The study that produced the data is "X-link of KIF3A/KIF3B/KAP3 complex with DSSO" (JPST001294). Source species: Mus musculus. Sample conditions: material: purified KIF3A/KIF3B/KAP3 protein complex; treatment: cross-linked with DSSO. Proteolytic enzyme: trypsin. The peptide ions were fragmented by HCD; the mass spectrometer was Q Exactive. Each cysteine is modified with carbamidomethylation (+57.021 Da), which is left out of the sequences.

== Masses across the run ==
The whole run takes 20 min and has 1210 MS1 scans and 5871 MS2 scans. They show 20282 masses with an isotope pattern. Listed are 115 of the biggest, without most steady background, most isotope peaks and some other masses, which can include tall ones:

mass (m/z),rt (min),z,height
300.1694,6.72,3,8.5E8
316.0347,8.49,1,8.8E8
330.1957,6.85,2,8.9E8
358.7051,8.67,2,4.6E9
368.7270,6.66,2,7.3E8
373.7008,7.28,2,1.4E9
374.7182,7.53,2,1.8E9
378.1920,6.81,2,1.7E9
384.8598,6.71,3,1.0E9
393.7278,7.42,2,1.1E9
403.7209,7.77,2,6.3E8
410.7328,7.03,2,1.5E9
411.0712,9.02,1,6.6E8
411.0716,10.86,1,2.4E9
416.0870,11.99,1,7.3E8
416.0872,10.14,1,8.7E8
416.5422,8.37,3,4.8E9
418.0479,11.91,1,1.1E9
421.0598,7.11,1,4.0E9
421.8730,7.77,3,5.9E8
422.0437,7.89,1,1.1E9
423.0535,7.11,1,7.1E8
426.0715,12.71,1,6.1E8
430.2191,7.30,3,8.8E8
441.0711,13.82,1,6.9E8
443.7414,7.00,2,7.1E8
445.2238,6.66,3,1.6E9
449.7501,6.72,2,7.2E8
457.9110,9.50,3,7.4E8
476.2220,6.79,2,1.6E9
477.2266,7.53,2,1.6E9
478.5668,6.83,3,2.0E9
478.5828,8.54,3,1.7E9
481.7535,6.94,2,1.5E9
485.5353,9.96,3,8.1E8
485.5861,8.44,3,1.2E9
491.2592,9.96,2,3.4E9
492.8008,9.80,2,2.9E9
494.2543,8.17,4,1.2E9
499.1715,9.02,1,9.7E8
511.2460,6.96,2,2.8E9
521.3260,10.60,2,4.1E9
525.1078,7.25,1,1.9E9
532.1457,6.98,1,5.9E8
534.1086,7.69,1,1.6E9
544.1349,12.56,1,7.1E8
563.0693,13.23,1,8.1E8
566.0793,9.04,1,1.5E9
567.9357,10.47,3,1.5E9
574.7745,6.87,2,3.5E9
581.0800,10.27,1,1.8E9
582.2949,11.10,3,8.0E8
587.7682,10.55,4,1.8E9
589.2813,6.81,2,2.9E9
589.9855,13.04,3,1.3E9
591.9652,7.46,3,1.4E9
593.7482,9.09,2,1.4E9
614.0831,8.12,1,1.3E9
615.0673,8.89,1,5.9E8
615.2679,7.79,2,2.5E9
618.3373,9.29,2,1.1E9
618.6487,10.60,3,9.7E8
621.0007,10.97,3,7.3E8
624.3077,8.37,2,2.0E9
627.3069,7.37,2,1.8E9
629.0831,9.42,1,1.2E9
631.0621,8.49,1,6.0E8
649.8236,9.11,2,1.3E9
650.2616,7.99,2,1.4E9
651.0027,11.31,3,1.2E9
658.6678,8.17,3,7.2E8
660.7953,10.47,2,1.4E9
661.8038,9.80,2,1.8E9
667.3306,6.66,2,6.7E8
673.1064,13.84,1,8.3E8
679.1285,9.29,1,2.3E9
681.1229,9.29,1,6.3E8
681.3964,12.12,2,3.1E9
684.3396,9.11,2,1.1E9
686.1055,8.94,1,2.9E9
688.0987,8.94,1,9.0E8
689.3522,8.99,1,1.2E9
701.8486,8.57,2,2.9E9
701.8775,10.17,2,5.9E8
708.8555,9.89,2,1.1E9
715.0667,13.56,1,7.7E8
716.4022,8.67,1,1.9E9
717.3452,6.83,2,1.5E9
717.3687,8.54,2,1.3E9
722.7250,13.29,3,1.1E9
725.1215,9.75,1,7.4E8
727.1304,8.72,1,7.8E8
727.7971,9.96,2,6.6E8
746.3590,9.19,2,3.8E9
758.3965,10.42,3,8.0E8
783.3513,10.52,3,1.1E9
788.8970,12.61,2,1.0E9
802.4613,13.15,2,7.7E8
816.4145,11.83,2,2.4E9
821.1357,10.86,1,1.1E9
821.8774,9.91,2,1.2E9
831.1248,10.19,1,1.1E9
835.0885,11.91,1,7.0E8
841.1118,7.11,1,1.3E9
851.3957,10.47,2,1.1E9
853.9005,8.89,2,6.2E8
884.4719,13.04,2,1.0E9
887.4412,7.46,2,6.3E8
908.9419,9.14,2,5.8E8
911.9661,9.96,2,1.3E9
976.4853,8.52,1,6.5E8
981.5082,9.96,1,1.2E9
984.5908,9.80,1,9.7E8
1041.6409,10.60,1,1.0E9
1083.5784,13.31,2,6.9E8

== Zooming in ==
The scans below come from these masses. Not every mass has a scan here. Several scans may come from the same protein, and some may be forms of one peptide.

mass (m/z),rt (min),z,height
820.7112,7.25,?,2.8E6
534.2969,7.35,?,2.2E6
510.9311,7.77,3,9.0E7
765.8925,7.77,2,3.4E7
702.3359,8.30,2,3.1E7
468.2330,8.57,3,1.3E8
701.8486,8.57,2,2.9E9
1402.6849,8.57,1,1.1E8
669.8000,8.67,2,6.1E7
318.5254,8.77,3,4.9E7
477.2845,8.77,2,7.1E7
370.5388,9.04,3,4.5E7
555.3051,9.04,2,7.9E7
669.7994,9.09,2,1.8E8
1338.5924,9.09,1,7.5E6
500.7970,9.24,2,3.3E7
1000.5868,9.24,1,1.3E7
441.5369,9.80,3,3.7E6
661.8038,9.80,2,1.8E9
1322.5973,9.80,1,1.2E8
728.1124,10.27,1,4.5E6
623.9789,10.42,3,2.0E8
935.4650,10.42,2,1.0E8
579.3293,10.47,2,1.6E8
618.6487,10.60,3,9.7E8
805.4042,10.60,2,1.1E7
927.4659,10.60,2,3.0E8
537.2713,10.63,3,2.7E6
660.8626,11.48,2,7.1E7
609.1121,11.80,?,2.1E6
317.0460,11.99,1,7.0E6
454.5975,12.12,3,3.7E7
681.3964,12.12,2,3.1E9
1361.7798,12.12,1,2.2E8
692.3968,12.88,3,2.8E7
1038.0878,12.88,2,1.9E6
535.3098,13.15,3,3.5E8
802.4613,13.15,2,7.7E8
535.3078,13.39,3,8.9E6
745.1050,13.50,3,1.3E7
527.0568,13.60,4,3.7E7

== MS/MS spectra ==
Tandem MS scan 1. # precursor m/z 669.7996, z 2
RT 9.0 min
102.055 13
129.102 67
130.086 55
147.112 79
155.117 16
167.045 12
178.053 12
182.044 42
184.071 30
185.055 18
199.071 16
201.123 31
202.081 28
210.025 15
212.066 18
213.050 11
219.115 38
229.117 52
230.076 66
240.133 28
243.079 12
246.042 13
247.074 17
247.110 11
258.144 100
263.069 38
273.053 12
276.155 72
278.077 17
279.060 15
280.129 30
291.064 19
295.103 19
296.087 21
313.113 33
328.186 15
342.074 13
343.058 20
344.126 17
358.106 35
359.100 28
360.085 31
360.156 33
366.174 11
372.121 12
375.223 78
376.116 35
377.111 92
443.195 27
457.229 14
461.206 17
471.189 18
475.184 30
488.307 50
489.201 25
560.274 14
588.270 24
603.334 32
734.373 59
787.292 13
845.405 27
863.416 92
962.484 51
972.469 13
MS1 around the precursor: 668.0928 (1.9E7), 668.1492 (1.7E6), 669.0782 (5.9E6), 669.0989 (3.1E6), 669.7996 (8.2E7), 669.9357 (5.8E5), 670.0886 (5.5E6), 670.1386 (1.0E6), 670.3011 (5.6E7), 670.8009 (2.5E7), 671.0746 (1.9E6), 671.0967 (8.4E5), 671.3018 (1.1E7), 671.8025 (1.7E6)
Proposed peptides: {"NDM[+15.9949]VEMDIVEK": "99%"}
Source protein: Kinesin-associated protein 3 (Kifap3, P70188)
Assigned peaks:
258.144: y2-H2O
377.111: b3
863.416: y7
147.112: y1
375.223: y3
276.155: y2
129.102: y1-H2O
230.076: b2
734.373: y6
130.086: y1-NH3
229.117: int. VE
962.484: y8
488.307: y4
263.069: int. DM[+15.9949]
219.115: int. M[+15.9949]V-CO
358.106: int. EMD-H2O
376.116: int. EMD
360.156: int. VEM
313.113: b3-CH4SO
603.334: y5
360.085: b3-NH3
201.123: int. VE-CO
475.184: int. VEMD
359.100: b3-H2O
202.081: a2
845.405: y7-H2O
489.201: int. EMDI
212.066: b2-H2O
247.074: int. MD
328.186: int. DIV
457.229: int. DIVE
787.292: b7-CH4SO
102.055: immonium E
213.050: b2-NH3
247.110: int. M[+15.9949]V

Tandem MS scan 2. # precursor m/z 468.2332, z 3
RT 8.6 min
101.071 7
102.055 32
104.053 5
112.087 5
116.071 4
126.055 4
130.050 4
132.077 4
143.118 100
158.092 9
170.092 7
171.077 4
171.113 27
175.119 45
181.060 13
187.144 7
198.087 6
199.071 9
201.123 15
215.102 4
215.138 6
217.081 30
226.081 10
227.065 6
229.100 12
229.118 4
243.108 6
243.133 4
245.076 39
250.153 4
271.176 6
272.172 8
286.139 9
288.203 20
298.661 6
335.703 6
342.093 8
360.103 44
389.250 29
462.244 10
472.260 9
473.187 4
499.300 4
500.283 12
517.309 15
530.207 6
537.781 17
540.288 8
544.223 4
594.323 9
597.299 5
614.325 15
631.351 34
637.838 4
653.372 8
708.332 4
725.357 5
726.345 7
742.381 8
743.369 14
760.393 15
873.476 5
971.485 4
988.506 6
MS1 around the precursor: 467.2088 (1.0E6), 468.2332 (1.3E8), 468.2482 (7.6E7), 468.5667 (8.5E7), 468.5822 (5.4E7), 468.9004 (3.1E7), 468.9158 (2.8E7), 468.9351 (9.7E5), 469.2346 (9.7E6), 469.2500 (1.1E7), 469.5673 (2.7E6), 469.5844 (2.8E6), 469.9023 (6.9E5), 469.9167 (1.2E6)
Proposed peptides: {"AVDEDLENQTLR": "99%"}
Source protein: Kinesin-associated protein 3 (Kifap3, P70188)
Assigned peaks:
143.118: a2
175.119: y1
360.103: int. DED
245.076: int. DE
631.351: y5
102.055: immonium E
217.081: int. DE-CO
389.250: y3
171.113: b2
288.203: y2
760.393: y6
517.309: y4
201.123: int. DL-CO
614.325: y5-NH3
743.369: y6-NH3
500.283: y4-NH3
158.092: y1-NH3
286.139: b3
342.093: int. DED-H2O
742.381: y6-H2O
187.144: int. TL-CO
101.071: immonium Q
988.506: y8
530.207: b5
215.138: int. TL
227.065: int. DE-H2O
271.176: y2-NH3
243.108: int. NQ
112.087: immonium R-NH3
873.476: y7
229.118: int. DL
215.102: int. VD
499.300: y4-H2O
243.133: int. LE
971.485: y8-NH3
473.187: int. DEDL
250.153: y4-H2O^2

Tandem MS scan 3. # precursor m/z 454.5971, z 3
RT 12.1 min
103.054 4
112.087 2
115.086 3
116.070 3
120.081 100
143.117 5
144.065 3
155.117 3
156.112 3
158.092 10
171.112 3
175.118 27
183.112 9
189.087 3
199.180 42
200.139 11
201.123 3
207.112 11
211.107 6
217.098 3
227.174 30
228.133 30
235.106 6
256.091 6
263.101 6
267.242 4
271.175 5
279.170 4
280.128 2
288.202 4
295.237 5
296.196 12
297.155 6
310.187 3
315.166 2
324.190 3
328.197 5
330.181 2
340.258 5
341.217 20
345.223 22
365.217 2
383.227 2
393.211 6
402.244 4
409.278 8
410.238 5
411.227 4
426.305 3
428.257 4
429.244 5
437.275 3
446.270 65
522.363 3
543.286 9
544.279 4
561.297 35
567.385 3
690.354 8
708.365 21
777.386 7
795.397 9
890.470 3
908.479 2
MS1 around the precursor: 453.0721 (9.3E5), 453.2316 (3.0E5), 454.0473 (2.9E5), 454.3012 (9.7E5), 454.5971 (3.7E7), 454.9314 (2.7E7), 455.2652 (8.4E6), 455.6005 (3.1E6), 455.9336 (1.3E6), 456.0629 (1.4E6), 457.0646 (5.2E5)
Proposed peptides: {"LLLNLSFDTGLR": "99%"}
Source protein: Kinesin-associated protein 3 (Kifap3, P70188)
Assigned peaks:
120.081: immonium F
446.270: y4
199.180: a2
561.297: y5
227.174: b2
228.133: int. LN
175.118: y1
345.223: y3
708.365: y6
341.217: int. LLN
200.139: int. LN-CO
207.112: int. SF-CO
158.092: y1-NH3
183.112: int. LS-H2O
543.286: y5-H2O
795.397: y7
690.354: y6-H2O
777.386: y7-H2O
297.155: int. NLS-H2O
263.101: int. FD
235.106: int. SF
340.258: b3
328.197: y3-NH3
143.117: int. GL-CO
271.175: y2-NH3
429.244: y4-NH3
288.202: y2
428.257: y4-H2O
567.385: b5
201.123: int. LS
217.098: int. SF-H2O
890.470: y8-H2O
171.112: int. GL
437.275: b4-NH3
112.087: immonium R-NH3
315.166: int. NLS
908.479: y8

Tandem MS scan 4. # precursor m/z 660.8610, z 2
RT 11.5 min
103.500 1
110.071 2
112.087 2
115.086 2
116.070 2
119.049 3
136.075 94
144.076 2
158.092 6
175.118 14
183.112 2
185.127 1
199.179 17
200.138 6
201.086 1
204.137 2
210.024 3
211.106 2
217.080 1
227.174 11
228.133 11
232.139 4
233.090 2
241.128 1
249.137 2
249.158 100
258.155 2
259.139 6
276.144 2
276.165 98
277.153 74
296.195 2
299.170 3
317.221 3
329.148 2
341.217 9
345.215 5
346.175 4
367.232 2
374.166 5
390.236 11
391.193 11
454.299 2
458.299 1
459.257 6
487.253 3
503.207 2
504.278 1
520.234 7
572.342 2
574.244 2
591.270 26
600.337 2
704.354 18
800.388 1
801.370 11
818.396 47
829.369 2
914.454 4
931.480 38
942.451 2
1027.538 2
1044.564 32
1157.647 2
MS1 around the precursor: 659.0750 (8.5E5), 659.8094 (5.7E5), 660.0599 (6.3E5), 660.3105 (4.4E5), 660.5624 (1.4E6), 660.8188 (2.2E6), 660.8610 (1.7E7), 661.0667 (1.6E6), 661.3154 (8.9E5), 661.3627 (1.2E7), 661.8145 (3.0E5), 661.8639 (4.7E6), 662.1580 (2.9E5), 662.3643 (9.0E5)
Proposed peptides: {"YLLLNLAEDTR": "99%"}
Source protein: Kinesin-associated protein 3 (Kifap3, P70188)
Assigned peaks:
249.158: a2
276.165: y2
136.075: immonium Y
277.153: b2
818.396: y7
931.480: y8
1044.564: y9
591.270: y5
704.354: y6
199.179: int. LL-CO
175.118: y1
228.133: int. LN
227.174: int. LL
391.193: y3
390.236: b3
801.370: y7-NH3
341.217: int. LLN
520.234: y4
259.139: y2-NH3
200.138: int. LN-CO
158.092: y1-NH3
374.166: y3-NH3
914.454: y8-NH3
299.170: int. NLA
574.244: y5-NH3
1157.647: y10
1027.538: b9-H2O
112.087: immonium R-NH3
258.155: y2-H2O
503.207: y4-NH3
454.299: int. LLLN
600.337: b5-NH3
201.086: int. AE
217.080: int. DT
185.127: int. LA
800.388: y7-H2O

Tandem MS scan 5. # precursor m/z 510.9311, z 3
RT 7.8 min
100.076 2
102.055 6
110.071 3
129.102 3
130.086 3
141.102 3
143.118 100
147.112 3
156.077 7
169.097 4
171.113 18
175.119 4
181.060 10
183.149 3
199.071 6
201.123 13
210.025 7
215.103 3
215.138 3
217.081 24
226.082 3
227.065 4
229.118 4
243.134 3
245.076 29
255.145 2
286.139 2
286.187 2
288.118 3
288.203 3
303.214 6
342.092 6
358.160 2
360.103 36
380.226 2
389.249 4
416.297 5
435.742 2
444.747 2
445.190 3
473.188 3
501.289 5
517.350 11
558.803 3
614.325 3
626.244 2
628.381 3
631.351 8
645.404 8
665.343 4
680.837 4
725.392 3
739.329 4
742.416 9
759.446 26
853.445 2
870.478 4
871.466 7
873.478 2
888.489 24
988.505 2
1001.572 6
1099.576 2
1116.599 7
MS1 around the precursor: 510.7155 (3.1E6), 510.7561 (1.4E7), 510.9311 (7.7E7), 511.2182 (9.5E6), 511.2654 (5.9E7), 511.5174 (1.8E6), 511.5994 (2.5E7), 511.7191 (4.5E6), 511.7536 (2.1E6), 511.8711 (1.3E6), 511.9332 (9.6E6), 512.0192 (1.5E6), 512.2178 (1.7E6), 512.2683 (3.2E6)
Against scan 2, this peptide measures about 128.09 Da heavier. Recurring here: that scan's b2 and b3. Moved by the same mass: that scan's y1 to 303.214 (y2 here), y2 to 416.297 (y3 here), y3 to 517.350 (y4 here), y4 to 645.404 (y5 here), y5 to 759.446 (y6 here).
Proposed peptides: {"AVDEDLENQTLRK": "99%"}
Source protein: Kinesin-associated protein 3 (Kifap3, P70188)
Assigned peaks:
143.118: a2
360.103: int. DED
245.076: int. DE
759.446: y6
217.081: int. DE-CO
888.489: y7
171.113: b2
201.123: int. DL-CO
517.350: y4
742.416: y6-NH3
645.404: y5
871.466: y7-NH3
1116.599: y9
1001.572: y8
342.092: int. DED-H2O
102.055: immonium E
303.214: y2
416.297: y3
501.289: y8^2
870.478: y7-H2O
229.118: int. DL
680.837: y11^2
227.065: int. DE-H2O
243.134: int. LE
147.112: y1
558.803: y9^2
215.138: int. TL
129.102: y1-H2O
614.325: y10-H2O^2
473.188: int. DEDL
215.103: int. VD
628.381: y5-NH3
130.086: y1-NH3
380.226: y6^2
1099.576: y9-NH3
444.747: y7^2
286.139: b3
435.742: y7-H2O^2
358.160: int. EDL
286.187: y2-NH3

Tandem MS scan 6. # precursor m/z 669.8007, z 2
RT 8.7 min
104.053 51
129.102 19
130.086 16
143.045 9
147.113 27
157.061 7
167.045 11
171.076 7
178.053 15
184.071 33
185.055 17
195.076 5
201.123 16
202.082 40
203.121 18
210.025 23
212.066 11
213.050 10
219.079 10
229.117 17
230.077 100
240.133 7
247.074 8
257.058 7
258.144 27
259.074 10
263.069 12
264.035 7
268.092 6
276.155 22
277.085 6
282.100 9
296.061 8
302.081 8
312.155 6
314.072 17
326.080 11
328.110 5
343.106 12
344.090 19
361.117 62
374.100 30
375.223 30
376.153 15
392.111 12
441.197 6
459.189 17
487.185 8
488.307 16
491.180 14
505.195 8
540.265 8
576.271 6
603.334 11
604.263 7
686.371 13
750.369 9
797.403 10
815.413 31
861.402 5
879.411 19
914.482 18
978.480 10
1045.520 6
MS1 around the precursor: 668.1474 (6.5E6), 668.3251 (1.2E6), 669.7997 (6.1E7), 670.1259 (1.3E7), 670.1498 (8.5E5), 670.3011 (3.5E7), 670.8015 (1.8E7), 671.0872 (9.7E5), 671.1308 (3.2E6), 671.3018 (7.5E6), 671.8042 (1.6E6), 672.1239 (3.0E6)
The same precursor as scan 1 and at about the same time. A modification may sit on another residue here, which would move the fragments between the two sites. The peaks in common include scan 1's b2, y1, y2, y3, y4 and y5.
Proposed peptides: {"NDMVEM[+15.9949]DIVEK": "99%"}
Source protein: Kinesin-associated protein 3 (Kifap3, P70188)
Assigned peaks:
230.077: b2
361.117: b3
104.053: immonium M
202.082: a2
815.413: y7-CH4SO
374.100: int. EM[+15.9949]D-H2O
375.223: y3
147.113: y1
258.144: y2-H2O
276.155: y2
344.090: b3-NH3
879.411: y7
129.102: y1-H2O
914.482: y8-CH4SO
229.117: int. VE
130.086: y1-NH3
488.307: y4
201.123: int. VE-CO
376.153: int. VEM[+15.9949]
491.180: int. VEM[+15.9949]D
686.371: y6-CH4SO
263.069: int. M[+15.9949]D
392.111: int. EM[+15.9949]D
343.106: b3-H2O
212.066: b2-H2O
603.334: y5
978.480: y8
259.074: int. EM[+15.9949]-H2O
219.079: int. DM-CO
213.050: b2-NH3
750.369: y6
247.074: int. DM
505.195: int. EM[+15.9949]DI
604.263: y10-NH3^2
277.085: int. EM[+15.9949]
1045.520: y9-CH4SO
861.402: y7-H2O

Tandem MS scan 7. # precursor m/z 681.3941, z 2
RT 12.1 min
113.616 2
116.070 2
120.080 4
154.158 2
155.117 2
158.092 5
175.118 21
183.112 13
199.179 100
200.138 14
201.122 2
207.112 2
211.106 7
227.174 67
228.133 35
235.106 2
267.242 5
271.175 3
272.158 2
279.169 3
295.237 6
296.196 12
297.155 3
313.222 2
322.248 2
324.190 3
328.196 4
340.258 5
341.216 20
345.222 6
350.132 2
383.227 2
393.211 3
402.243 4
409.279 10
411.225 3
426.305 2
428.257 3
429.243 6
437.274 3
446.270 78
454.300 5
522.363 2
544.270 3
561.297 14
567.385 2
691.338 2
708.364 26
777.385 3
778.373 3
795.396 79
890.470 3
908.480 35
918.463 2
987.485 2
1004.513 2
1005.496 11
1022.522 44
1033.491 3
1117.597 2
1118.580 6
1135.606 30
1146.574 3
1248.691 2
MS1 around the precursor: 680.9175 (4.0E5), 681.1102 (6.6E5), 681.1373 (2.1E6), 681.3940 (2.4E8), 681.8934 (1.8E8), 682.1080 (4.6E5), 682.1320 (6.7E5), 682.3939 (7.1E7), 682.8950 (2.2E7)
The same neutral mass as scan 3, in a different charge state and at about the same time. Recurring here: scan 3's b5, y1, y3, y4, y5, y6, y7 and y8.
Proposed peptides: {"LLLNLSFDTGLR": "99%"}
Source protein: Kinesin-associated protein 3 (Kifap3, P70188)
Assigned peaks:
199.179: a2
795.396: y7
446.270: y4
227.174: b2
1022.522: y9
228.133: int. LN
908.480: y8
1135.606: y10
708.364: y6
175.118: y1
341.216: int. LLN
200.138: int. LN-CO
561.297: y5
183.112: int. LS-H2O
1005.496: y9-NH3
1118.580: y10-NH3
429.243: y4-NH3
345.222: y3
158.092: y1-NH3
454.300: b4
340.258: b3
328.196: y3-NH3
120.080: immonium F
777.385: y7-H2O
890.470: y8-H2O
271.175: y2-NH3
544.270: y5-NH3
437.274: b4-NH3
778.373: y7-NH3
428.257: y4-H2O
1004.513: y9-H2O
207.112: int. SF-CO
322.248: b3-H2O
426.305: a4
1248.691: y11
235.106: int. SF
201.122: int. LS
691.338: y6-NH3
272.158: int. TGL
350.132: int. SFD
1117.597: y10-H2O
567.385: b5

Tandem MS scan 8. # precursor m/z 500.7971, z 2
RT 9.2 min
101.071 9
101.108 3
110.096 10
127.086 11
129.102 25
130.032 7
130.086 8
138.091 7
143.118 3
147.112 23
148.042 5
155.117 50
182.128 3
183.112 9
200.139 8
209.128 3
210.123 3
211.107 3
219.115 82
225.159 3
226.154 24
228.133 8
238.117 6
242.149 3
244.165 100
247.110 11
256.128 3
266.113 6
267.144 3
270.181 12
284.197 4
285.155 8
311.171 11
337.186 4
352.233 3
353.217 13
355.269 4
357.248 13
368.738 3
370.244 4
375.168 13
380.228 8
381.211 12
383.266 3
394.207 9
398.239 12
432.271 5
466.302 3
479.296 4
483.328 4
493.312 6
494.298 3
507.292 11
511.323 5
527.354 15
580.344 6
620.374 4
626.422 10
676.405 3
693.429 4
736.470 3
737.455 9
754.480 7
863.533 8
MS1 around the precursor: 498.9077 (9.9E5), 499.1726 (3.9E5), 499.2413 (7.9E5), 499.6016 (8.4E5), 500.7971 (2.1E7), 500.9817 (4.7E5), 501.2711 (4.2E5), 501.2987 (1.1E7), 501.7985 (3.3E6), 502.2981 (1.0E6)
Proposed peptides: {"M[+15.9949]VQVGLLPK": "99%"}
Source protein: Kinesin-associated protein 3 (Kifap3, P70188)
Assigned peaks:
244.165: y2
219.115: a2
129.102: y1-H2O
226.154: y2-H2O
147.112: y1
527.354: y5
357.248: y3
375.168: b3
398.239: int. QVGL
270.181: int. VGL
311.171: b3-CH4SO
247.110: b2
626.422: y6
101.071: immonium Q
183.112: b2-CH4SO
737.455: y7-NH3
130.086: y1-NH3
228.133: int. VQ
200.139: int. VQ-CO
285.155: int. QVG
754.480: y7
580.344: b6-CH4SO
284.197: int. GLL
693.429: b7-CH4SO
101.108: immonium K
383.266: int. VGLL

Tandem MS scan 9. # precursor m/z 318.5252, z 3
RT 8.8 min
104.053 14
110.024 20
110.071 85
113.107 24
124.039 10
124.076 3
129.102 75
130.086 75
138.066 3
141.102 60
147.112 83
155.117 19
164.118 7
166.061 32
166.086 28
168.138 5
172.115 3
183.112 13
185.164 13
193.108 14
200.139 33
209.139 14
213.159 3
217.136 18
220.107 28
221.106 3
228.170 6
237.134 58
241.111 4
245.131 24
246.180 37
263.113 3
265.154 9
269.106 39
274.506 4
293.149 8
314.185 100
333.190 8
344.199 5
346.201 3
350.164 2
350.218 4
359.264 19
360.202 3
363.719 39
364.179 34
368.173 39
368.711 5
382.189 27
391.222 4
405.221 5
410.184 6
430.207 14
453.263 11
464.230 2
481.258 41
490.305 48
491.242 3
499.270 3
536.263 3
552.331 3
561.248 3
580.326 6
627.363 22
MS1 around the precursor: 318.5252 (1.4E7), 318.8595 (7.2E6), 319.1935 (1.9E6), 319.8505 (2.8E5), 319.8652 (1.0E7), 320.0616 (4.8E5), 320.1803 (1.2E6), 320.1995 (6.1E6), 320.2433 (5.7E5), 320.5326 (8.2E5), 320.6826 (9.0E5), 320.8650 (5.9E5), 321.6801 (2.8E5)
Proposed peptides: {"NIVHMLVK": "99%"}
Source protein: Kinesin-associated protein 3 (Kifap3, P70188)
Assigned peaks:
314.185: y5^2
110.071: immonium H
147.112: y1
129.102: y1-H2O
130.086: y1-NH3
237.134: int. VH
490.305: y4
481.258: int. IVHM
269.106: int. HM
368.173: int. VHM
363.719: y6^2
246.180: y2
200.139: a2
382.189: int. HML
245.131: int. ML
627.363: y5
359.264: y3
217.136: int. ML-CO
104.053: immonium M
209.139: int. VH-CO
185.164: int. IV-CO
228.170: y2-H2O
344.199: int. MLV
241.111: int. HM-CO
350.218: int. IVH
213.159: int. IV

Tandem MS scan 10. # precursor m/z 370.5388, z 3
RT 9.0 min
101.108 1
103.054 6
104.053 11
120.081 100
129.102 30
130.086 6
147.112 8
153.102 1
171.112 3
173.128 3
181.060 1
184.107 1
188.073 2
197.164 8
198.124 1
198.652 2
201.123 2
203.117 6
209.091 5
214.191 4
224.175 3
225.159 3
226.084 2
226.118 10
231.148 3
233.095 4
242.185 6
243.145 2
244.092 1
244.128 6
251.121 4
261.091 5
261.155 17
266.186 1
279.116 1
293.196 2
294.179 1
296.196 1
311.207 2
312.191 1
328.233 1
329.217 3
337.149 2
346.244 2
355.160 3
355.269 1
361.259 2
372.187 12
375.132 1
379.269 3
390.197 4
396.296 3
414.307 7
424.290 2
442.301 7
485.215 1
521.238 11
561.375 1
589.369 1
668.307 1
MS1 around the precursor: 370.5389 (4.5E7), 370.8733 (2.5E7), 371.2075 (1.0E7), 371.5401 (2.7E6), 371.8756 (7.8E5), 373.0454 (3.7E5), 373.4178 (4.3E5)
Proposed peptides: {"KLSIFMENK": "99%"}
Source protein: Kinesin-associated protein 3 (Kifap3, P70188)
Assigned peaks:
120.081: immonium F
129.102: y1-H2O
261.155: y2
372.187: y3-H2O
521.238: y4
104.053: immonium M
147.112: y1
442.301: b4
414.307: a4
244.128: y2-NH3
242.185: b2
130.086: y1-NH3
261.091: int. ME
233.095: int. ME-CO
390.197: y3
214.191: a2
251.121: int. FM-CO
329.217: b3
225.159: b2-NH3
173.128: int. LS-CO
224.175: b2-H2O
226.084: int. EN-H2O
424.290: b4-H2O
243.145: y2-H2O
311.207: b3-H2O
201.123: int. LS
101.108: a1
561.375: a5
375.132: int. MEN
312.191: b3-NH3
668.307: y5
279.116: int. FM
244.092: int. EN
589.369: b5

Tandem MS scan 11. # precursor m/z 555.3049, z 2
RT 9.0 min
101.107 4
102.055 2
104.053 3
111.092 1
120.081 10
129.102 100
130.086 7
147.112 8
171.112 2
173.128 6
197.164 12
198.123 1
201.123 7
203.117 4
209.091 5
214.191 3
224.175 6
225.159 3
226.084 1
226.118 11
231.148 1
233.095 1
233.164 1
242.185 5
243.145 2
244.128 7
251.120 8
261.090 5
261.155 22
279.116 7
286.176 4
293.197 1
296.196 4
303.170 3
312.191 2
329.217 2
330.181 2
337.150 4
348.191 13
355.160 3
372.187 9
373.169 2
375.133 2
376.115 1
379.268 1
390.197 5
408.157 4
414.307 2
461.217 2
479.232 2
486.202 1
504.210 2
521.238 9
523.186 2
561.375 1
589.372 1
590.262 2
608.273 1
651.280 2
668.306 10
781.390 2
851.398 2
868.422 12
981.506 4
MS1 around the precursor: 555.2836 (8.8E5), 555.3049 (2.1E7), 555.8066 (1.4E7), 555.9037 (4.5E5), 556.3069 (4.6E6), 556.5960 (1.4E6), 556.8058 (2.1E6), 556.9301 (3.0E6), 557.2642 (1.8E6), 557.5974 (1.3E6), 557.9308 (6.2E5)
Same neutral mass as scan 10, at another charge and at about the same time. The peaks in common include that scan's b2, b3, b5, y1, y2, y3, y4 and y5.
Proposed peptides: {"KLSIFMENK": "99%"}
Source protein: Kinesin-associated protein 3 (Kifap3, P70188)
Assigned peaks:
129.102: y1-H2O
261.155: y2
348.191: int. SIF
868.422: y7
668.306: y5
120.081: immonium F
521.238: y4
372.187: y3-H2O
147.112: y1
130.086: y1-NH3
244.128: y2-NH3
224.175: b2-H2O
390.197: y3
242.185: b2
408.157: int. FME
981.506: y8
101.107: a1
225.159: b2-NH3
214.191: a2
104.053: immonium M
781.390: y6
243.145: y2-H2O
330.181: int. SIF-H2O
373.169: y3-NH3
375.133: int. MEN
102.055: immonium E
504.210: y4-NH3
312.191: b3-NH3
479.232: int. SIFM
851.398: y7-NH3
651.280: y5-NH3
329.217: b3
589.372: b5
561.375: a5

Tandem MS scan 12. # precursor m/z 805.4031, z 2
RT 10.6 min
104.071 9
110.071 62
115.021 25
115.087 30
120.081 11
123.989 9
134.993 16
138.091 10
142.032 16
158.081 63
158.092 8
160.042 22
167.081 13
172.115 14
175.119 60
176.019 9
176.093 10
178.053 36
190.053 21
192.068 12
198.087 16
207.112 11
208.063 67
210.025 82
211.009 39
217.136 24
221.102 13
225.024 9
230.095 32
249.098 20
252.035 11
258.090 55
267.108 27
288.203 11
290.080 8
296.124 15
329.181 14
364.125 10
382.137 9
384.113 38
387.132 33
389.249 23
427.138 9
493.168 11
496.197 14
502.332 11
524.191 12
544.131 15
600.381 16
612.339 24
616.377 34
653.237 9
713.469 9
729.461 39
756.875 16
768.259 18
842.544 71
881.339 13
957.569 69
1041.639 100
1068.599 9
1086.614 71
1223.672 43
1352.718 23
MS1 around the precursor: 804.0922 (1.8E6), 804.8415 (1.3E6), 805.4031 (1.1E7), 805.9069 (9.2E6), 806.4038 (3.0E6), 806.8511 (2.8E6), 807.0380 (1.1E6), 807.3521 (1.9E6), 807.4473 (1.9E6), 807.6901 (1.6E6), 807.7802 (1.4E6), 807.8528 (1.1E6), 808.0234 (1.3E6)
Proposed peptides: {"PCEHEDLLNITLR": "99%"}
Source protein: Kinesin-associated protein 3 (Kifap3, P70188)
Assigned peaks:
842.544: y7
1086.614: y9
957.569: y8
110.071: immonium H
175.119: y1
258.090: b2
1223.672: y10
729.461: y6
616.377: y5
387.132: b3
230.095: a2
267.108: int. EH
612.339: y10^2
1352.718: y11
389.249: y3
249.098: int. EH-H2O
768.259: b6
756.875: y12^2
496.197: a4
329.181: int. NIT
881.339: b7
524.191: b4
502.332: y4
288.203: y2
364.125: int. HED-H2O
653.237: b5
427.138: int. CEH
1068.599: y9-H2O
382.137: int. HED
290.080: int. CE
158.092: y1-NH3

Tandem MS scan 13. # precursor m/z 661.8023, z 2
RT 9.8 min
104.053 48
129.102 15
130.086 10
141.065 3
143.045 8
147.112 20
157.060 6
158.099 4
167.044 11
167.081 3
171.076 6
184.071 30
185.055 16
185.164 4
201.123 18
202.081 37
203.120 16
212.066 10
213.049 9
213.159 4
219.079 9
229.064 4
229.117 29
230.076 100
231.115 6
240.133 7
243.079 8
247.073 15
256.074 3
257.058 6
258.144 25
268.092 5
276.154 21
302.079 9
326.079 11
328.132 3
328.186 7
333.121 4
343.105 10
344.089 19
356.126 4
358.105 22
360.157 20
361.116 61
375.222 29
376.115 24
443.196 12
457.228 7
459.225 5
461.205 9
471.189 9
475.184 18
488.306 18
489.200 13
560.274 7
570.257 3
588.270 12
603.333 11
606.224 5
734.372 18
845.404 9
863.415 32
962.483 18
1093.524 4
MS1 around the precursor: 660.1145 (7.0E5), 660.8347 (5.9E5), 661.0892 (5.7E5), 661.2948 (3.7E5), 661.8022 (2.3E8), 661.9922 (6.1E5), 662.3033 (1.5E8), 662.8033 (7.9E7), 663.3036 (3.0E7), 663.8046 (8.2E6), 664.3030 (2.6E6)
Relative to scan 1, the neutral mass is about 15.99 Da lighter. Shared peaks include scan 1's y1, y2, y3, y4, y5, y6, y7 and y8. Moved by the same mass: that scan's b3 to 361.116.
Proposed peptides: {"NDMVEMDIVEK": "99%"}
Source protein: Kinesin-associated protein 3 (Kifap3, P70188)
Assigned peaks:
230.076: b2
361.116: b3
104.053: immonium M
202.081: a2
863.415: y7
229.117: int. VE
375.222: y3
258.144: y2-H2O
376.115: int. EMD
358.105: int. EMD-H2O
276.154: y2
147.112: y1
360.157: int. MVE
344.089: b3-NH3
488.306: y4
475.184: int. DMVE
962.483: y8
734.372: y6
201.123: int. VE-CO
203.120: int. MV-CO
247.073: int. DM
129.102: y1-H2O
489.200: int. EMDI
603.333: y5
130.086: y1-NH3
343.105: b3-H2O
212.066: b2-H2O
219.079: int. DM-CO
845.404: y7-H2O
213.049: b2-NH3
328.186: int. DIV
457.228: int. DIVE
231.115: int. MV
459.225: int. MDIV
1093.524: y9
213.159: int. IV
333.121: a3
185.164: int. IV-CO

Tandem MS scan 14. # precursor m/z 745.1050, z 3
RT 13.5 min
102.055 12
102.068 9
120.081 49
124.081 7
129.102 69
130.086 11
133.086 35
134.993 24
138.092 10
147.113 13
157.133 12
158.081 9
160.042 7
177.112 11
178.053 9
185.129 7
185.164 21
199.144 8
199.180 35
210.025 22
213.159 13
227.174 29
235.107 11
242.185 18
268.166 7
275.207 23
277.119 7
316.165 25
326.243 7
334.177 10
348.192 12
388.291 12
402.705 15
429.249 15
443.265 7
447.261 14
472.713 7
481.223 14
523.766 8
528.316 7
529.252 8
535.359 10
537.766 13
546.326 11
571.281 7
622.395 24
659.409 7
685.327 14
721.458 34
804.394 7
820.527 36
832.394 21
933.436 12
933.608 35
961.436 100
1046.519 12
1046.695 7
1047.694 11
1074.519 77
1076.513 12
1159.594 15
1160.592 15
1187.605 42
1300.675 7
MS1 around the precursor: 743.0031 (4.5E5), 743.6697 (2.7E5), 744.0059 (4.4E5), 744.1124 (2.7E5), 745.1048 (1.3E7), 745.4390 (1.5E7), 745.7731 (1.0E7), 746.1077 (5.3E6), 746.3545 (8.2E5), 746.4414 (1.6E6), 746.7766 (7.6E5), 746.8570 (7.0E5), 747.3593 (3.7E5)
Proposed peptides: {"ALDRDNFELLILVVSFLKK": "99%"}
Source protein: Kinesin-associated protein 3 (Kifap3, P70188)
Assigned peaks:
961.436: b8
1074.519: b9
129.102: y1-H2O
120.081: immonium F
1187.605: b10
820.527: y7
933.608: y8
199.180: int. LL-CO
721.458: y6
227.174: int. LL
316.165: int. VSF-H2O
622.395: y5
275.207: y2
185.164: int. LV-CO
832.394: b7
242.185: int. LK
447.261: int. VSFL
481.223: b8^2
685.327: b6
213.159: int. LV
147.113: y1
537.766: b9^2
348.192: int. SFL
933.436: a8
1046.519: a9
388.291: y3
102.055: immonium E
157.133: a2
130.086: y1-NH3
235.107: int. SF
535.359: y4
334.177: int. VSF
529.252: b9-NH3^2
199.144: int. VV
1046.695: y9
804.394: a7
472.713: b8-NH3^2
571.281: b5
185.129: b2
277.119: int. FE
326.243: int. ILV
1300.675: b11

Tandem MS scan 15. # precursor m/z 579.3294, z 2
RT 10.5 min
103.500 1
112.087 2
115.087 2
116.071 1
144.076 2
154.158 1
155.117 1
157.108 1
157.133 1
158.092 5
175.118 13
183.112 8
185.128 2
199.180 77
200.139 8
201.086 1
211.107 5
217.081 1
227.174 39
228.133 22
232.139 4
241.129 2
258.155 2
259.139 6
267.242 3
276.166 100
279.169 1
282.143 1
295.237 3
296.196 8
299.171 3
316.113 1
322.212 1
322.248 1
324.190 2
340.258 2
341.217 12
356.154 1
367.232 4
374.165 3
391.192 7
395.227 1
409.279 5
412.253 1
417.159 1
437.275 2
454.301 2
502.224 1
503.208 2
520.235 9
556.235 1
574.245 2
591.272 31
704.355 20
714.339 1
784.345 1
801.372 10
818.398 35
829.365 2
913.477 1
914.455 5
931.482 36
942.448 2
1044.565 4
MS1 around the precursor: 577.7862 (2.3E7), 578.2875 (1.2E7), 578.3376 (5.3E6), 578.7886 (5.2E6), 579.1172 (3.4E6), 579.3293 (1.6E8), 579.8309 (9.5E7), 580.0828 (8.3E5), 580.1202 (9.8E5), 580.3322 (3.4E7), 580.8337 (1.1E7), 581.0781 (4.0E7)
Against scan 4, the neutral mass is about 163.06 Da lighter. Recurring here: that scan's y2, y3, y4, y5, y6, y7, y8 and y9. Moved by the same mass: that scan's b3 to 227.174 (b2 here).
Proposed peptides: {"LLLNLAEDTR": "99%"}
Source protein: Kinesin-associated protein 3 (Kifap3, P70188)
Assigned peaks:
276.166: y2
199.180: a2
227.174: b2
931.482: y8
818.398: y7
591.272: y5
228.133: int. LN
704.355: y6
175.118: y1
341.217: int. LLN
801.372: y7-NH3
520.235: y4
200.139: int. LN-CO
391.192: y3
259.139: y2-NH3
158.092: y1-NH3
914.455: y8-NH3
1044.565: y9
299.171: int. NLA
374.165: y3-NH3
574.245: y5-NH3
454.301: b4
258.155: y2-H2O
340.258: b3
112.087: immonium R-NH3
503.208: y4-NH3
185.128: int. LA
437.275: b4-NH3
201.086: int. AE
316.113: int. AED
157.108: y1-H2O
322.248: b3-H2O
217.081: int. DT
412.253: int. LNLA
502.224: y4-H2O
157.133: int. LA-CO
913.477: y8-H2O
417.159: int. AEDT

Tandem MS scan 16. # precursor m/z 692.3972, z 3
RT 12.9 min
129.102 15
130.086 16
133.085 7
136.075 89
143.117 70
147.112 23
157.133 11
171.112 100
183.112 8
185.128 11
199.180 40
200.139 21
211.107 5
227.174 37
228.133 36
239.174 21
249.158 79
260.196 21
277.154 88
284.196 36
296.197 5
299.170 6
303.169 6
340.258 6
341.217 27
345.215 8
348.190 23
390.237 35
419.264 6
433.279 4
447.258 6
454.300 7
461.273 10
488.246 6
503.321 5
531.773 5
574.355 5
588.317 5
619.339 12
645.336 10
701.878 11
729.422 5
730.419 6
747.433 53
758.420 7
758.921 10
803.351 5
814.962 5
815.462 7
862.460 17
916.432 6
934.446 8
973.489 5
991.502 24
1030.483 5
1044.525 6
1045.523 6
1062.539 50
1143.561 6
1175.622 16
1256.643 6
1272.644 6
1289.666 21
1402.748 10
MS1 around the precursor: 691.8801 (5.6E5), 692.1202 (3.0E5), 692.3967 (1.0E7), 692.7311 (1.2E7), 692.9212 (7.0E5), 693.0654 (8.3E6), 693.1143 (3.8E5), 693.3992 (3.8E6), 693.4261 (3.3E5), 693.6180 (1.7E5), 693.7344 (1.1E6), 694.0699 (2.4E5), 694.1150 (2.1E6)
Proposed peptides: {"VALYLLLNLAEDTRTELK": "99%"}
Source protein: Kinesin-associated protein 3 (Kifap3, P70188)
Assigned peaks:
171.112: b2
136.075: immonium Y
277.154: int. LY
249.158: int. LY-CO
143.117: a2
747.433: y6
1062.539: y9
199.180: int. LL-CO
227.174: int. LL
228.133: int. LN
284.196: b3
390.237: int. LYL
341.217: int. LLN
991.502: y8
348.190: int. ALY
147.112: y1
1289.666: y11
200.139: int. LN-CO
260.196: y2
862.460: y7
1175.622: y10
130.086: y1-NH3
129.102: y1-H2O
701.878: y12^2
185.128: int. AL
157.133: int. AL-CO
645.336: y11^2
461.273: int. ALYL
758.921: y13^2 M+1
1402.748: y12
454.300: int. LLLN
815.462: y14^2 M+1
758.420: y13^2
1272.644: y11-NH3
340.258: int. LLL
488.246: int. TRTE
419.264: a4
299.170: int. NLA
1045.523: y9-H2O M+1
447.258: b4
1044.525: y9-H2O
973.489: y8-H2O
531.773: y9^2
588.317: y10^2
814.962: y14^2
503.321: int. LYLL
729.422: y6-H2O

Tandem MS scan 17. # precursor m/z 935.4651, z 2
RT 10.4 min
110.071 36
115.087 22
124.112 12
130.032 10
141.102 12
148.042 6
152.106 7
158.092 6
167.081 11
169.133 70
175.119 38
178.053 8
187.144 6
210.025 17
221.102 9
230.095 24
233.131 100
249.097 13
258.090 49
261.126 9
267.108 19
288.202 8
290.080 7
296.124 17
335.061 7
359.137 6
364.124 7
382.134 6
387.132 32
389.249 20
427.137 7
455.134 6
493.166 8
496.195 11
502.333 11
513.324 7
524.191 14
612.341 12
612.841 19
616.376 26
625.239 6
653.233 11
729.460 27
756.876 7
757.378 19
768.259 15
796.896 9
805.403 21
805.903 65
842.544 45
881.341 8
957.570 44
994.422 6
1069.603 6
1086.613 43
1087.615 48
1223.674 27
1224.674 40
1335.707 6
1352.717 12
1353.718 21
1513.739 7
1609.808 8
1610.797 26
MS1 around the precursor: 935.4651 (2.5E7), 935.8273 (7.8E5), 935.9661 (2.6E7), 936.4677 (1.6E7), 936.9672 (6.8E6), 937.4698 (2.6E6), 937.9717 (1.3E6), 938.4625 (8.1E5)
Against scan 12, this peptide measures about 260.12 Da heavier. The peaks in common include that scan's y6, y7, y8, y9, y10, y10^2, y11 and y12^2.
Proposed peptides: {"M[+15.9949]IPCEHEDLLNITLR": "99%"}
Source protein: Kinesin-associated protein 3 (Kifap3, P70188)
Assigned peaks:
233.131: a2
258.090: int. PC
1087.615: y9 M+1
842.544: y7
957.570: y8
1086.613: y9
1224.674: y10 M+1
175.119: y1
110.071: immonium H
387.132: int. PCE
1223.674: y10
729.460: y6
616.376: y5
230.095: int. PC-CO
805.403: y13^2
389.249: y3
267.108: int. EH
768.259: int. PCEHED
524.191: int. PCEH
249.097: int. EH-H2O
612.341: y10^2
1352.717: y11
502.333: y4
653.233: int. PCEHE
796.896: y13-NH3^2
261.126: b2
288.202: y2
1609.808: y13
290.080: int. CE
364.124: int. HED-H2O
427.137: int. CEH
756.876: y12^2
158.092: y1-NH3
382.134: int. HED

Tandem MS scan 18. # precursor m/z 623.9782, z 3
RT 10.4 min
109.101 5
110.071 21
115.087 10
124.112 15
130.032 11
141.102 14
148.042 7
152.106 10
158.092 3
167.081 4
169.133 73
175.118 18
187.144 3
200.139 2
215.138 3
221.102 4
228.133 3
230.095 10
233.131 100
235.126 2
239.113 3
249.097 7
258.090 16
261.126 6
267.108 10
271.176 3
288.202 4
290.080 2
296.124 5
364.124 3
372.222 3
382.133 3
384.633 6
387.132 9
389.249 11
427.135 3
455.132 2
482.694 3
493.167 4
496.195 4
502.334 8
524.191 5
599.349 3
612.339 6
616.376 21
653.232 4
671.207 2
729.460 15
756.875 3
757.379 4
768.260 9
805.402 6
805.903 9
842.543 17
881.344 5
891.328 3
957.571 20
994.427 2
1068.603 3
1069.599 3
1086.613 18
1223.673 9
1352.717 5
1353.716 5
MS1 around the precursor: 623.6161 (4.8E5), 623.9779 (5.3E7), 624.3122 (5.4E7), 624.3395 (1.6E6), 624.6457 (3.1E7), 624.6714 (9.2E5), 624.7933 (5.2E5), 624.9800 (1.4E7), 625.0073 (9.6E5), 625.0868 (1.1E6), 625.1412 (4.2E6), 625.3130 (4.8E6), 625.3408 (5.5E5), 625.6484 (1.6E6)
Same neutral mass as scan 17, at another charge and at about the same time. Recurring here: scan 17's y7, y8, y9, y10, y10^2, y11, y12^2 and y13^2.
Proposed peptides: {"M[+15.9949]IPCEHEDLLNITLR": "99%"}
Source protein: Kinesin-associated protein 3 (Kifap3, P70188)
Assigned peaks:
233.131: a2
110.071: immonium H
616.376: y5
957.571: y8
1086.613: y9
175.118: y1
842.543: y7
258.090: int. PC
729.460: y6
389.249: y3
230.095: int. PC-CO
267.108: int. EH
1223.673: y10
387.132: int. PCE
768.260: int. PCEHED
805.903: y13^2 M+1
502.334: y4
249.097: int. EH-H2O
805.402: y13^2
612.339: y10^2
261.126: b2
524.191: int. PCEH
1353.716: y11 M+1
1352.717: y11
653.232: int. PCEHE
288.202: y2
757.379: y12^2 M+1
364.124: int. HED-H2O
427.135: int. CEH
187.144: int. IT-CO
382.133: int. HED
158.092: y1-NH3
599.349: y5-NH3
228.133: int. LN
756.875: y12^2
239.113: int. EH-CO
1069.599: y9-H2O M+1
271.176: y2-NH3
215.138: int. IT
1068.603: y9-H2O
372.222: y3-NH3
290.080: int. CE
200.139: int. LN-CO

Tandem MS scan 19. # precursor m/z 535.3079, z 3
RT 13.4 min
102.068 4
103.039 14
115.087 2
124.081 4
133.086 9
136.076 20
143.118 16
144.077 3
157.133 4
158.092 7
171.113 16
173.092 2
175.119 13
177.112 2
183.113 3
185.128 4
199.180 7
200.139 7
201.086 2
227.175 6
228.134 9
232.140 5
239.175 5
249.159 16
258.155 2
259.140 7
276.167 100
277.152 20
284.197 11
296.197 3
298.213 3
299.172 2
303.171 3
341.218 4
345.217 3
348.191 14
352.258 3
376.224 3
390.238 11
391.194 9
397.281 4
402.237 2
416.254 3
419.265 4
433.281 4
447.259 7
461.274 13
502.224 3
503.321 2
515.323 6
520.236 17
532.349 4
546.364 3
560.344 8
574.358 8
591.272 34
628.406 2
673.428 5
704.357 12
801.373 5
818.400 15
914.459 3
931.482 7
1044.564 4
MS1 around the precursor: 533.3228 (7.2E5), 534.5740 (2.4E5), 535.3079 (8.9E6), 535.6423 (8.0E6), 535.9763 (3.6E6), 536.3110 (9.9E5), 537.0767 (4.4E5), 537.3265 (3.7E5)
Relative to scan 4, this peptide measures about 283.19 Da heavier. Shared peaks include scan 4's y2, y3, y4, y5, y6, y7, y8 and y9. Shifted by that mass: that scan's b2 to 560.344 (b5 here), b3 to 673.428 (b6 here).
Proposed peptides: {"VALYLLLNLAEDTR": "99%"}
Source protein: Kinesin-associated protein 3 (Kifap3, P70188)
Assigned peaks:
276.167: y2
591.272: y5
136.076: immonium Y
277.152: int. LY
520.236: y4
249.159: int. LY-CO
171.113: b2
143.118: a2
818.400: y7
348.191: int. ALY
175.119: y1
461.274: int. ALYL
704.357: y6
284.197: b3
390.238: int. LYL
391.194: y3
228.134: int. LN
560.344: b5
200.139: int. LN-CO
199.180: int. LL-CO
259.140: y2-NH3
931.482: y8
158.092: y1-NH3
447.259: b4
227.175: int. LL
673.428: b6
801.373: y7-NH3
185.128: int. AL
419.265: a4
532.349: a5
341.218: int. LLN
157.133: int. AL-CO
1044.564: y9
914.459: y8-NH3
502.224: y4-H2O
173.092: int. AE-CO
258.155: y2-H2O
503.321: int. LYLL
201.086: int. AE
299.172: int. NLA

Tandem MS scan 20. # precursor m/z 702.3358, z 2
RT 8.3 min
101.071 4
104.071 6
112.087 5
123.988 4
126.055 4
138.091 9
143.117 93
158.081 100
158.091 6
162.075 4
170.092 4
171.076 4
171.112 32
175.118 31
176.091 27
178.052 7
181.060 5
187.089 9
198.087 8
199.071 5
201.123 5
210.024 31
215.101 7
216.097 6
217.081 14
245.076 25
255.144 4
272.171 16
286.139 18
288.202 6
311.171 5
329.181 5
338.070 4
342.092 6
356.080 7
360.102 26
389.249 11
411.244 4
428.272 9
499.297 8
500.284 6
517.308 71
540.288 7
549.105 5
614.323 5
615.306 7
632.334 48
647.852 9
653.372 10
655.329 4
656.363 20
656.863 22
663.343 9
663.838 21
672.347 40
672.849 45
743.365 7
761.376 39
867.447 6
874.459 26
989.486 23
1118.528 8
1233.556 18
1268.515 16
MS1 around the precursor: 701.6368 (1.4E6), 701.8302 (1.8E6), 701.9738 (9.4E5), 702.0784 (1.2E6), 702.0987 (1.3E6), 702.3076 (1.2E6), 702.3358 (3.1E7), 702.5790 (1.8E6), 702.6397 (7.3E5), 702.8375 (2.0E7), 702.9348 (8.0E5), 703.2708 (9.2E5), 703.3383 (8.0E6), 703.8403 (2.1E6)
Compared with scan 2, this peptide measures about 0.98 Da heavier. The peaks in common include that scan's b2, b3, y1, y2, y3 and y4. Moved by the same mass: scan 2's y5 to 632.334, y6 to 761.376, y7 to 874.459, y8 to 989.486.
Proposed peptides: {"AVDEDLEN[+0.9840]QTLR": "99%"}
Source protein: Kinesin-associated protein 3 (Kifap3, P70188)
Assigned peaks:
143.117: a2
517.308: y4
632.334: y5
761.376: y6
171.112: b2
175.118: y1
360.102: int. DED
874.459: y7
245.076: int. DE
989.486: y8
1233.556: y10
286.139: b3
217.081: int. DE-CO
389.249: y3
499.297: y4-H2O
1118.528: y9
743.365: y6-H2O
215.101: int. VD
615.306: y5-NH3
500.284: y4-NH3
158.091: y1-NH3
342.092: int. DED-H2O
288.202: y2
112.087: immonium R-NH3
614.323: y5-H2O
101.071: immonium Q

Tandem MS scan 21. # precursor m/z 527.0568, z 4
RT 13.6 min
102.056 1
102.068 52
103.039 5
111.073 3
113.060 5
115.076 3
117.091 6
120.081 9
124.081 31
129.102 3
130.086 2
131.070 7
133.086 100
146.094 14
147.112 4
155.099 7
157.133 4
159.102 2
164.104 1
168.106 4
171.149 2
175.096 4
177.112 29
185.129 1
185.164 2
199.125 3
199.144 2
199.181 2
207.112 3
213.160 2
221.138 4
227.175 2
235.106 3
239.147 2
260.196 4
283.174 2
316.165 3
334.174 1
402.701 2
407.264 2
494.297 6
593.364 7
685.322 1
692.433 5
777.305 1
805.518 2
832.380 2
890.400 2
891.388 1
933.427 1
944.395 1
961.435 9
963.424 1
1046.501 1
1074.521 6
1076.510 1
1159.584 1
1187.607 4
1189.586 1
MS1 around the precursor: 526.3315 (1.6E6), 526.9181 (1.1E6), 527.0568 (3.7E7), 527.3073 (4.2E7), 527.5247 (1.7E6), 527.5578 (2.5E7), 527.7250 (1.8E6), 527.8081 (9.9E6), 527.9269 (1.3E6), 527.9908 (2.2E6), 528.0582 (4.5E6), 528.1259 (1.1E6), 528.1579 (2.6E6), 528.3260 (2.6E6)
Relative to scan 14, the neutral mass is about 128.10 Da lighter. Shared peaks include scan 14's b2, b6, b8, b9, b10 and y1. Moved by the same mass: scan 14's y3 to 260.196 (y2 here), y4 to 407.264 (y3 here), y5 to 494.297 (y4 here), y6 to 593.364 (y5 here), y7 to 692.433 (y6 here).
Proposed peptides: {"ALDRDNFELLILVVSFLK": "99%"}
Source protein: Kinesin-associated protein 3 (Kifap3, P70188)
Assigned peaks:
120.081: immonium F
961.435: b8
593.364: y5
1074.521: b9
494.297: y4
692.433: y6
1187.607: b10
147.112: y1
157.133: a2
260.196: y2
129.102: y1-H2O
805.518: y7
130.086: y1-NH3
407.264: y3
102.056: immonium E
685.322: b6
185.129: b2

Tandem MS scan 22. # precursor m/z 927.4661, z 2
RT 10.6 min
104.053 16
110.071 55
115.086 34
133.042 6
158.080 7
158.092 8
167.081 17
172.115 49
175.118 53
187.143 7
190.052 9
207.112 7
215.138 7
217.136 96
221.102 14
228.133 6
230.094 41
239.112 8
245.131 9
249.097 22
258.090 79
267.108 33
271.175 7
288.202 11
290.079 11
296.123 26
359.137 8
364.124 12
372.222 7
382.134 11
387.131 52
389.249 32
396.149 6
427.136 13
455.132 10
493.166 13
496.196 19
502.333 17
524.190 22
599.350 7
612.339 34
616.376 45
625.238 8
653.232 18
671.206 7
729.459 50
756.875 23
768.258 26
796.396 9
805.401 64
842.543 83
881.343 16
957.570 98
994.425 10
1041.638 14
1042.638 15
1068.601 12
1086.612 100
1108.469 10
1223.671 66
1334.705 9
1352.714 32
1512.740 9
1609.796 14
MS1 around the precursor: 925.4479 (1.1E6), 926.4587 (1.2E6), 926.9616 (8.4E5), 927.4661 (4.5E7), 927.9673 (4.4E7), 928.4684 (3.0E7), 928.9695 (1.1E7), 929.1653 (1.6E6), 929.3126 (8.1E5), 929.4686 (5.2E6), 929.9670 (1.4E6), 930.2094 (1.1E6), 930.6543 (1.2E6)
Compared with scan 18, this peptide measures about 16.00 Da lighter. Recurring here: that scan's y7, y8, y9, y10, y10^2, y11, y12^2 and y13^2. Moved by the same mass: scan 18's b2 to 245.131.
Proposed peptides: {"MIPCEHEDLLNITLR": "99%"}
Source protein: Kinesin-associated protein 3 (Kifap3, P70188)
Assigned peaks:
1086.612: y9
957.570: y8
217.136: a2
842.543: y7
258.090: int. PC
1223.671: y10
805.401: y13^2
110.071: immonium H
175.118: y1
387.131: int. PCE
729.459: y6
616.376: y5
230.094: int. PC-CO
612.339: y10^2
267.108: int. EH
389.249: y3
1352.714: y11
768.258: int. PCEHED
756.875: y12^2
249.097: int. EH-H2O
524.190: int. PCEH
653.232: int. PCEHE
502.333: y4
104.053: immonium M
1609.796: y13
427.136: int. CEH
1068.601: y9-H2O
364.124: int. HED-H2O
288.202: y2
290.079: int. CE
382.134: int. HED
1512.740: y12
245.131: b2
796.396: y13-H2O^2
1334.705: y11-H2O
158.092: y1-NH3
239.112: int. EH-CO
187.143: int. IT-CO
271.175: y2-NH3
372.222: y3-NH3
599.350: y5-NH3
215.138: int. IT
133.042: immonium C(cam)
228.133: int. LN
396.149: int. EHE

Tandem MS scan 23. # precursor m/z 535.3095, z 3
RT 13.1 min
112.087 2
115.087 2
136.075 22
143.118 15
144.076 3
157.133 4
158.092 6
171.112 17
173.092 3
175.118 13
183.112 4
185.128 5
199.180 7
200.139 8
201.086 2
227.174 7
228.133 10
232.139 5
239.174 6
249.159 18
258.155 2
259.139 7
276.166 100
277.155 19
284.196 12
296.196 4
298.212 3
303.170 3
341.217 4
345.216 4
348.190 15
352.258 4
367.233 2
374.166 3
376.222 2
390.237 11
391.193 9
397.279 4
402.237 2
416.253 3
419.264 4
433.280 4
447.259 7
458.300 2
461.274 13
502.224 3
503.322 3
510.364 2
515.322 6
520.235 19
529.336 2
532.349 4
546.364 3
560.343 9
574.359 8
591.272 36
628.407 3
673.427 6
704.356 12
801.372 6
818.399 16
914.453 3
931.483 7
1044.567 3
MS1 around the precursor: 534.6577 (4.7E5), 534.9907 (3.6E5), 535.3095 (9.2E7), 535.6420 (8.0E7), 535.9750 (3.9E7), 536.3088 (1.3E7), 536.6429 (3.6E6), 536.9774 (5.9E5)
The same precursor as scan 19 and at about the same time. The peaks in common include scan 19's y2, y3, y4, y5, y6, y7, y8 and y9.
Proposed peptides: {"VALYLLLNLAEDTR": "99%"}
Source protein: Kinesin-associated protein 3 (Kifap3, P70188)
Assigned peaks:
276.166: y2
591.272: y5
136.075: immonium Y
277.155: int. LY
520.235: y4
249.159: int. LY-CO
171.112: b2
818.399: y7
143.118: a2
348.190: int. ALY
175.118: y1
461.274: int. ALYL
284.196: b3
704.356: y6
390.237: int. LYL
228.133: int. LN
391.193: y3
560.343: b5
200.139: int. LN-CO
447.259: b4
199.180: int. LL-CO
227.174: int. LL
931.483: y8
259.139: y2-NH3
158.092: y1-NH3
801.372: y7-NH3
673.427: b6
185.128: int. AL
157.133: int. AL-CO
532.349: a5
341.217: int. LLN
419.264: a4
1044.567: y9
914.453: y8-NH3
173.092: int. AE-CO
502.224: y4-H2O
503.322: int. LYLL
374.166: y3-NH3
258.155: y2-H2O
201.086: int. AE
112.087: immonium R-NH3

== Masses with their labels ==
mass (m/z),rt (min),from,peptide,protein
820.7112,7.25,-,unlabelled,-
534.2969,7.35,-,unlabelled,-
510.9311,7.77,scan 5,AVDEDLENQTLRK,Kifap3
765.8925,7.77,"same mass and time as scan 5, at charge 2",AVDEDLENQTLRK,Kifap3
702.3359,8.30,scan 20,AVDEDLEN[+0.9840]QTLR,Kifap3
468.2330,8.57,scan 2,AVDEDLENQTLR,Kifap3
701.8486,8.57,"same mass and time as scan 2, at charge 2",AVDEDLENQTLR,Kifap3
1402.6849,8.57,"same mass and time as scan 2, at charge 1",AVDEDLENQTLR,Kifap3
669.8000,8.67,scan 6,NDMVEM[+15.9949]DIVEK,Kifap3
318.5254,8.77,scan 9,NIVHMLVK,Kifap3
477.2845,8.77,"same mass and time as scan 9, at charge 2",NIVHMLVK,Kifap3
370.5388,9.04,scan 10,KLSIFMENK,Kifap3
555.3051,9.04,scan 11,KLSIFMENK,Kifap3
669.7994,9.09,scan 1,NDM[+15.9949]VEMDIVEK,Kifap3
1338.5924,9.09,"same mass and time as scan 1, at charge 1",NDM[+15.9949]VEMDIVEK,Kifap3
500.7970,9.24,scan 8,M[+15.9949]VQVGLLPK,Kifap3
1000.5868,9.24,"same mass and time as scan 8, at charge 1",M[+15.9949]VQVGLLPK,Kifap3
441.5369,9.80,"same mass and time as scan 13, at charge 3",NDMVEMDIVEK,Kifap3
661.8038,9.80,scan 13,NDMVEMDIVEK,Kifap3
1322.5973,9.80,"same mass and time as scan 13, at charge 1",NDMVEMDIVEK,Kifap3
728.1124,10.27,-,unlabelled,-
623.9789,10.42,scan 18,M[+15.9949]IPCEHEDLLNITLR,Kifap3
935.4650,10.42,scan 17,M[+15.9949]IPCEHEDLLNITLR,Kifap3
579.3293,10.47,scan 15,LLLNLAEDTR,Kifap3
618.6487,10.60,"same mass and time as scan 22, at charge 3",MIPCEHEDLLNITLR,Kifap3
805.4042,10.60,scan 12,PCEHEDLLNITLR,Kifap3
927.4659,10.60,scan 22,MIPCEHEDLLNITLR,Kifap3
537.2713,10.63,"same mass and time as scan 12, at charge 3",PCEHEDLLNITLR,Kifap3
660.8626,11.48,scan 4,YLLLNLAEDTR,Kifap3
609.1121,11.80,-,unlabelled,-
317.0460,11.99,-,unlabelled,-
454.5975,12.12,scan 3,LLLNLSFDTGLR,Kifap3
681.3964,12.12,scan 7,LLLNLSFDTGLR,Kifap3
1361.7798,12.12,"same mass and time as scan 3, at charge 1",LLLNLSFDTGLR,Kifap3
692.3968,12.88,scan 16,VALYLLLNLAEDTRTELK,Kifap3
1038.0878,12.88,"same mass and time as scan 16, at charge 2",VALYLLLNLAEDTRTELK,Kifap3
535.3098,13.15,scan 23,VALYLLLNLAEDTR,Kifap3
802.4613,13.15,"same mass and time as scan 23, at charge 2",VALYLLLNLAEDTR,Kifap3
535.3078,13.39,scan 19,VALYLLLNLAEDTR,Kifap3
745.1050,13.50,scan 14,ALDRDNFELLILVVSFLKK,Kifap3
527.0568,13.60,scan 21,ALDRDNFELLILVVSFLK,Kifap3

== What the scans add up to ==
- Scans 1, 2, 3, 4, 5, 6, 7, 8, 9, 10, 11, 12, 13, 14, 15, 16, 17, 18, 19, 20, 21, 22 and 23: 15 peptides of Kinesin-associated protein 3 (Kifap3, P70188). These scans cover residues 247-259, 281-298, 303-348, 352-378 and 381-389 of its 793 residues.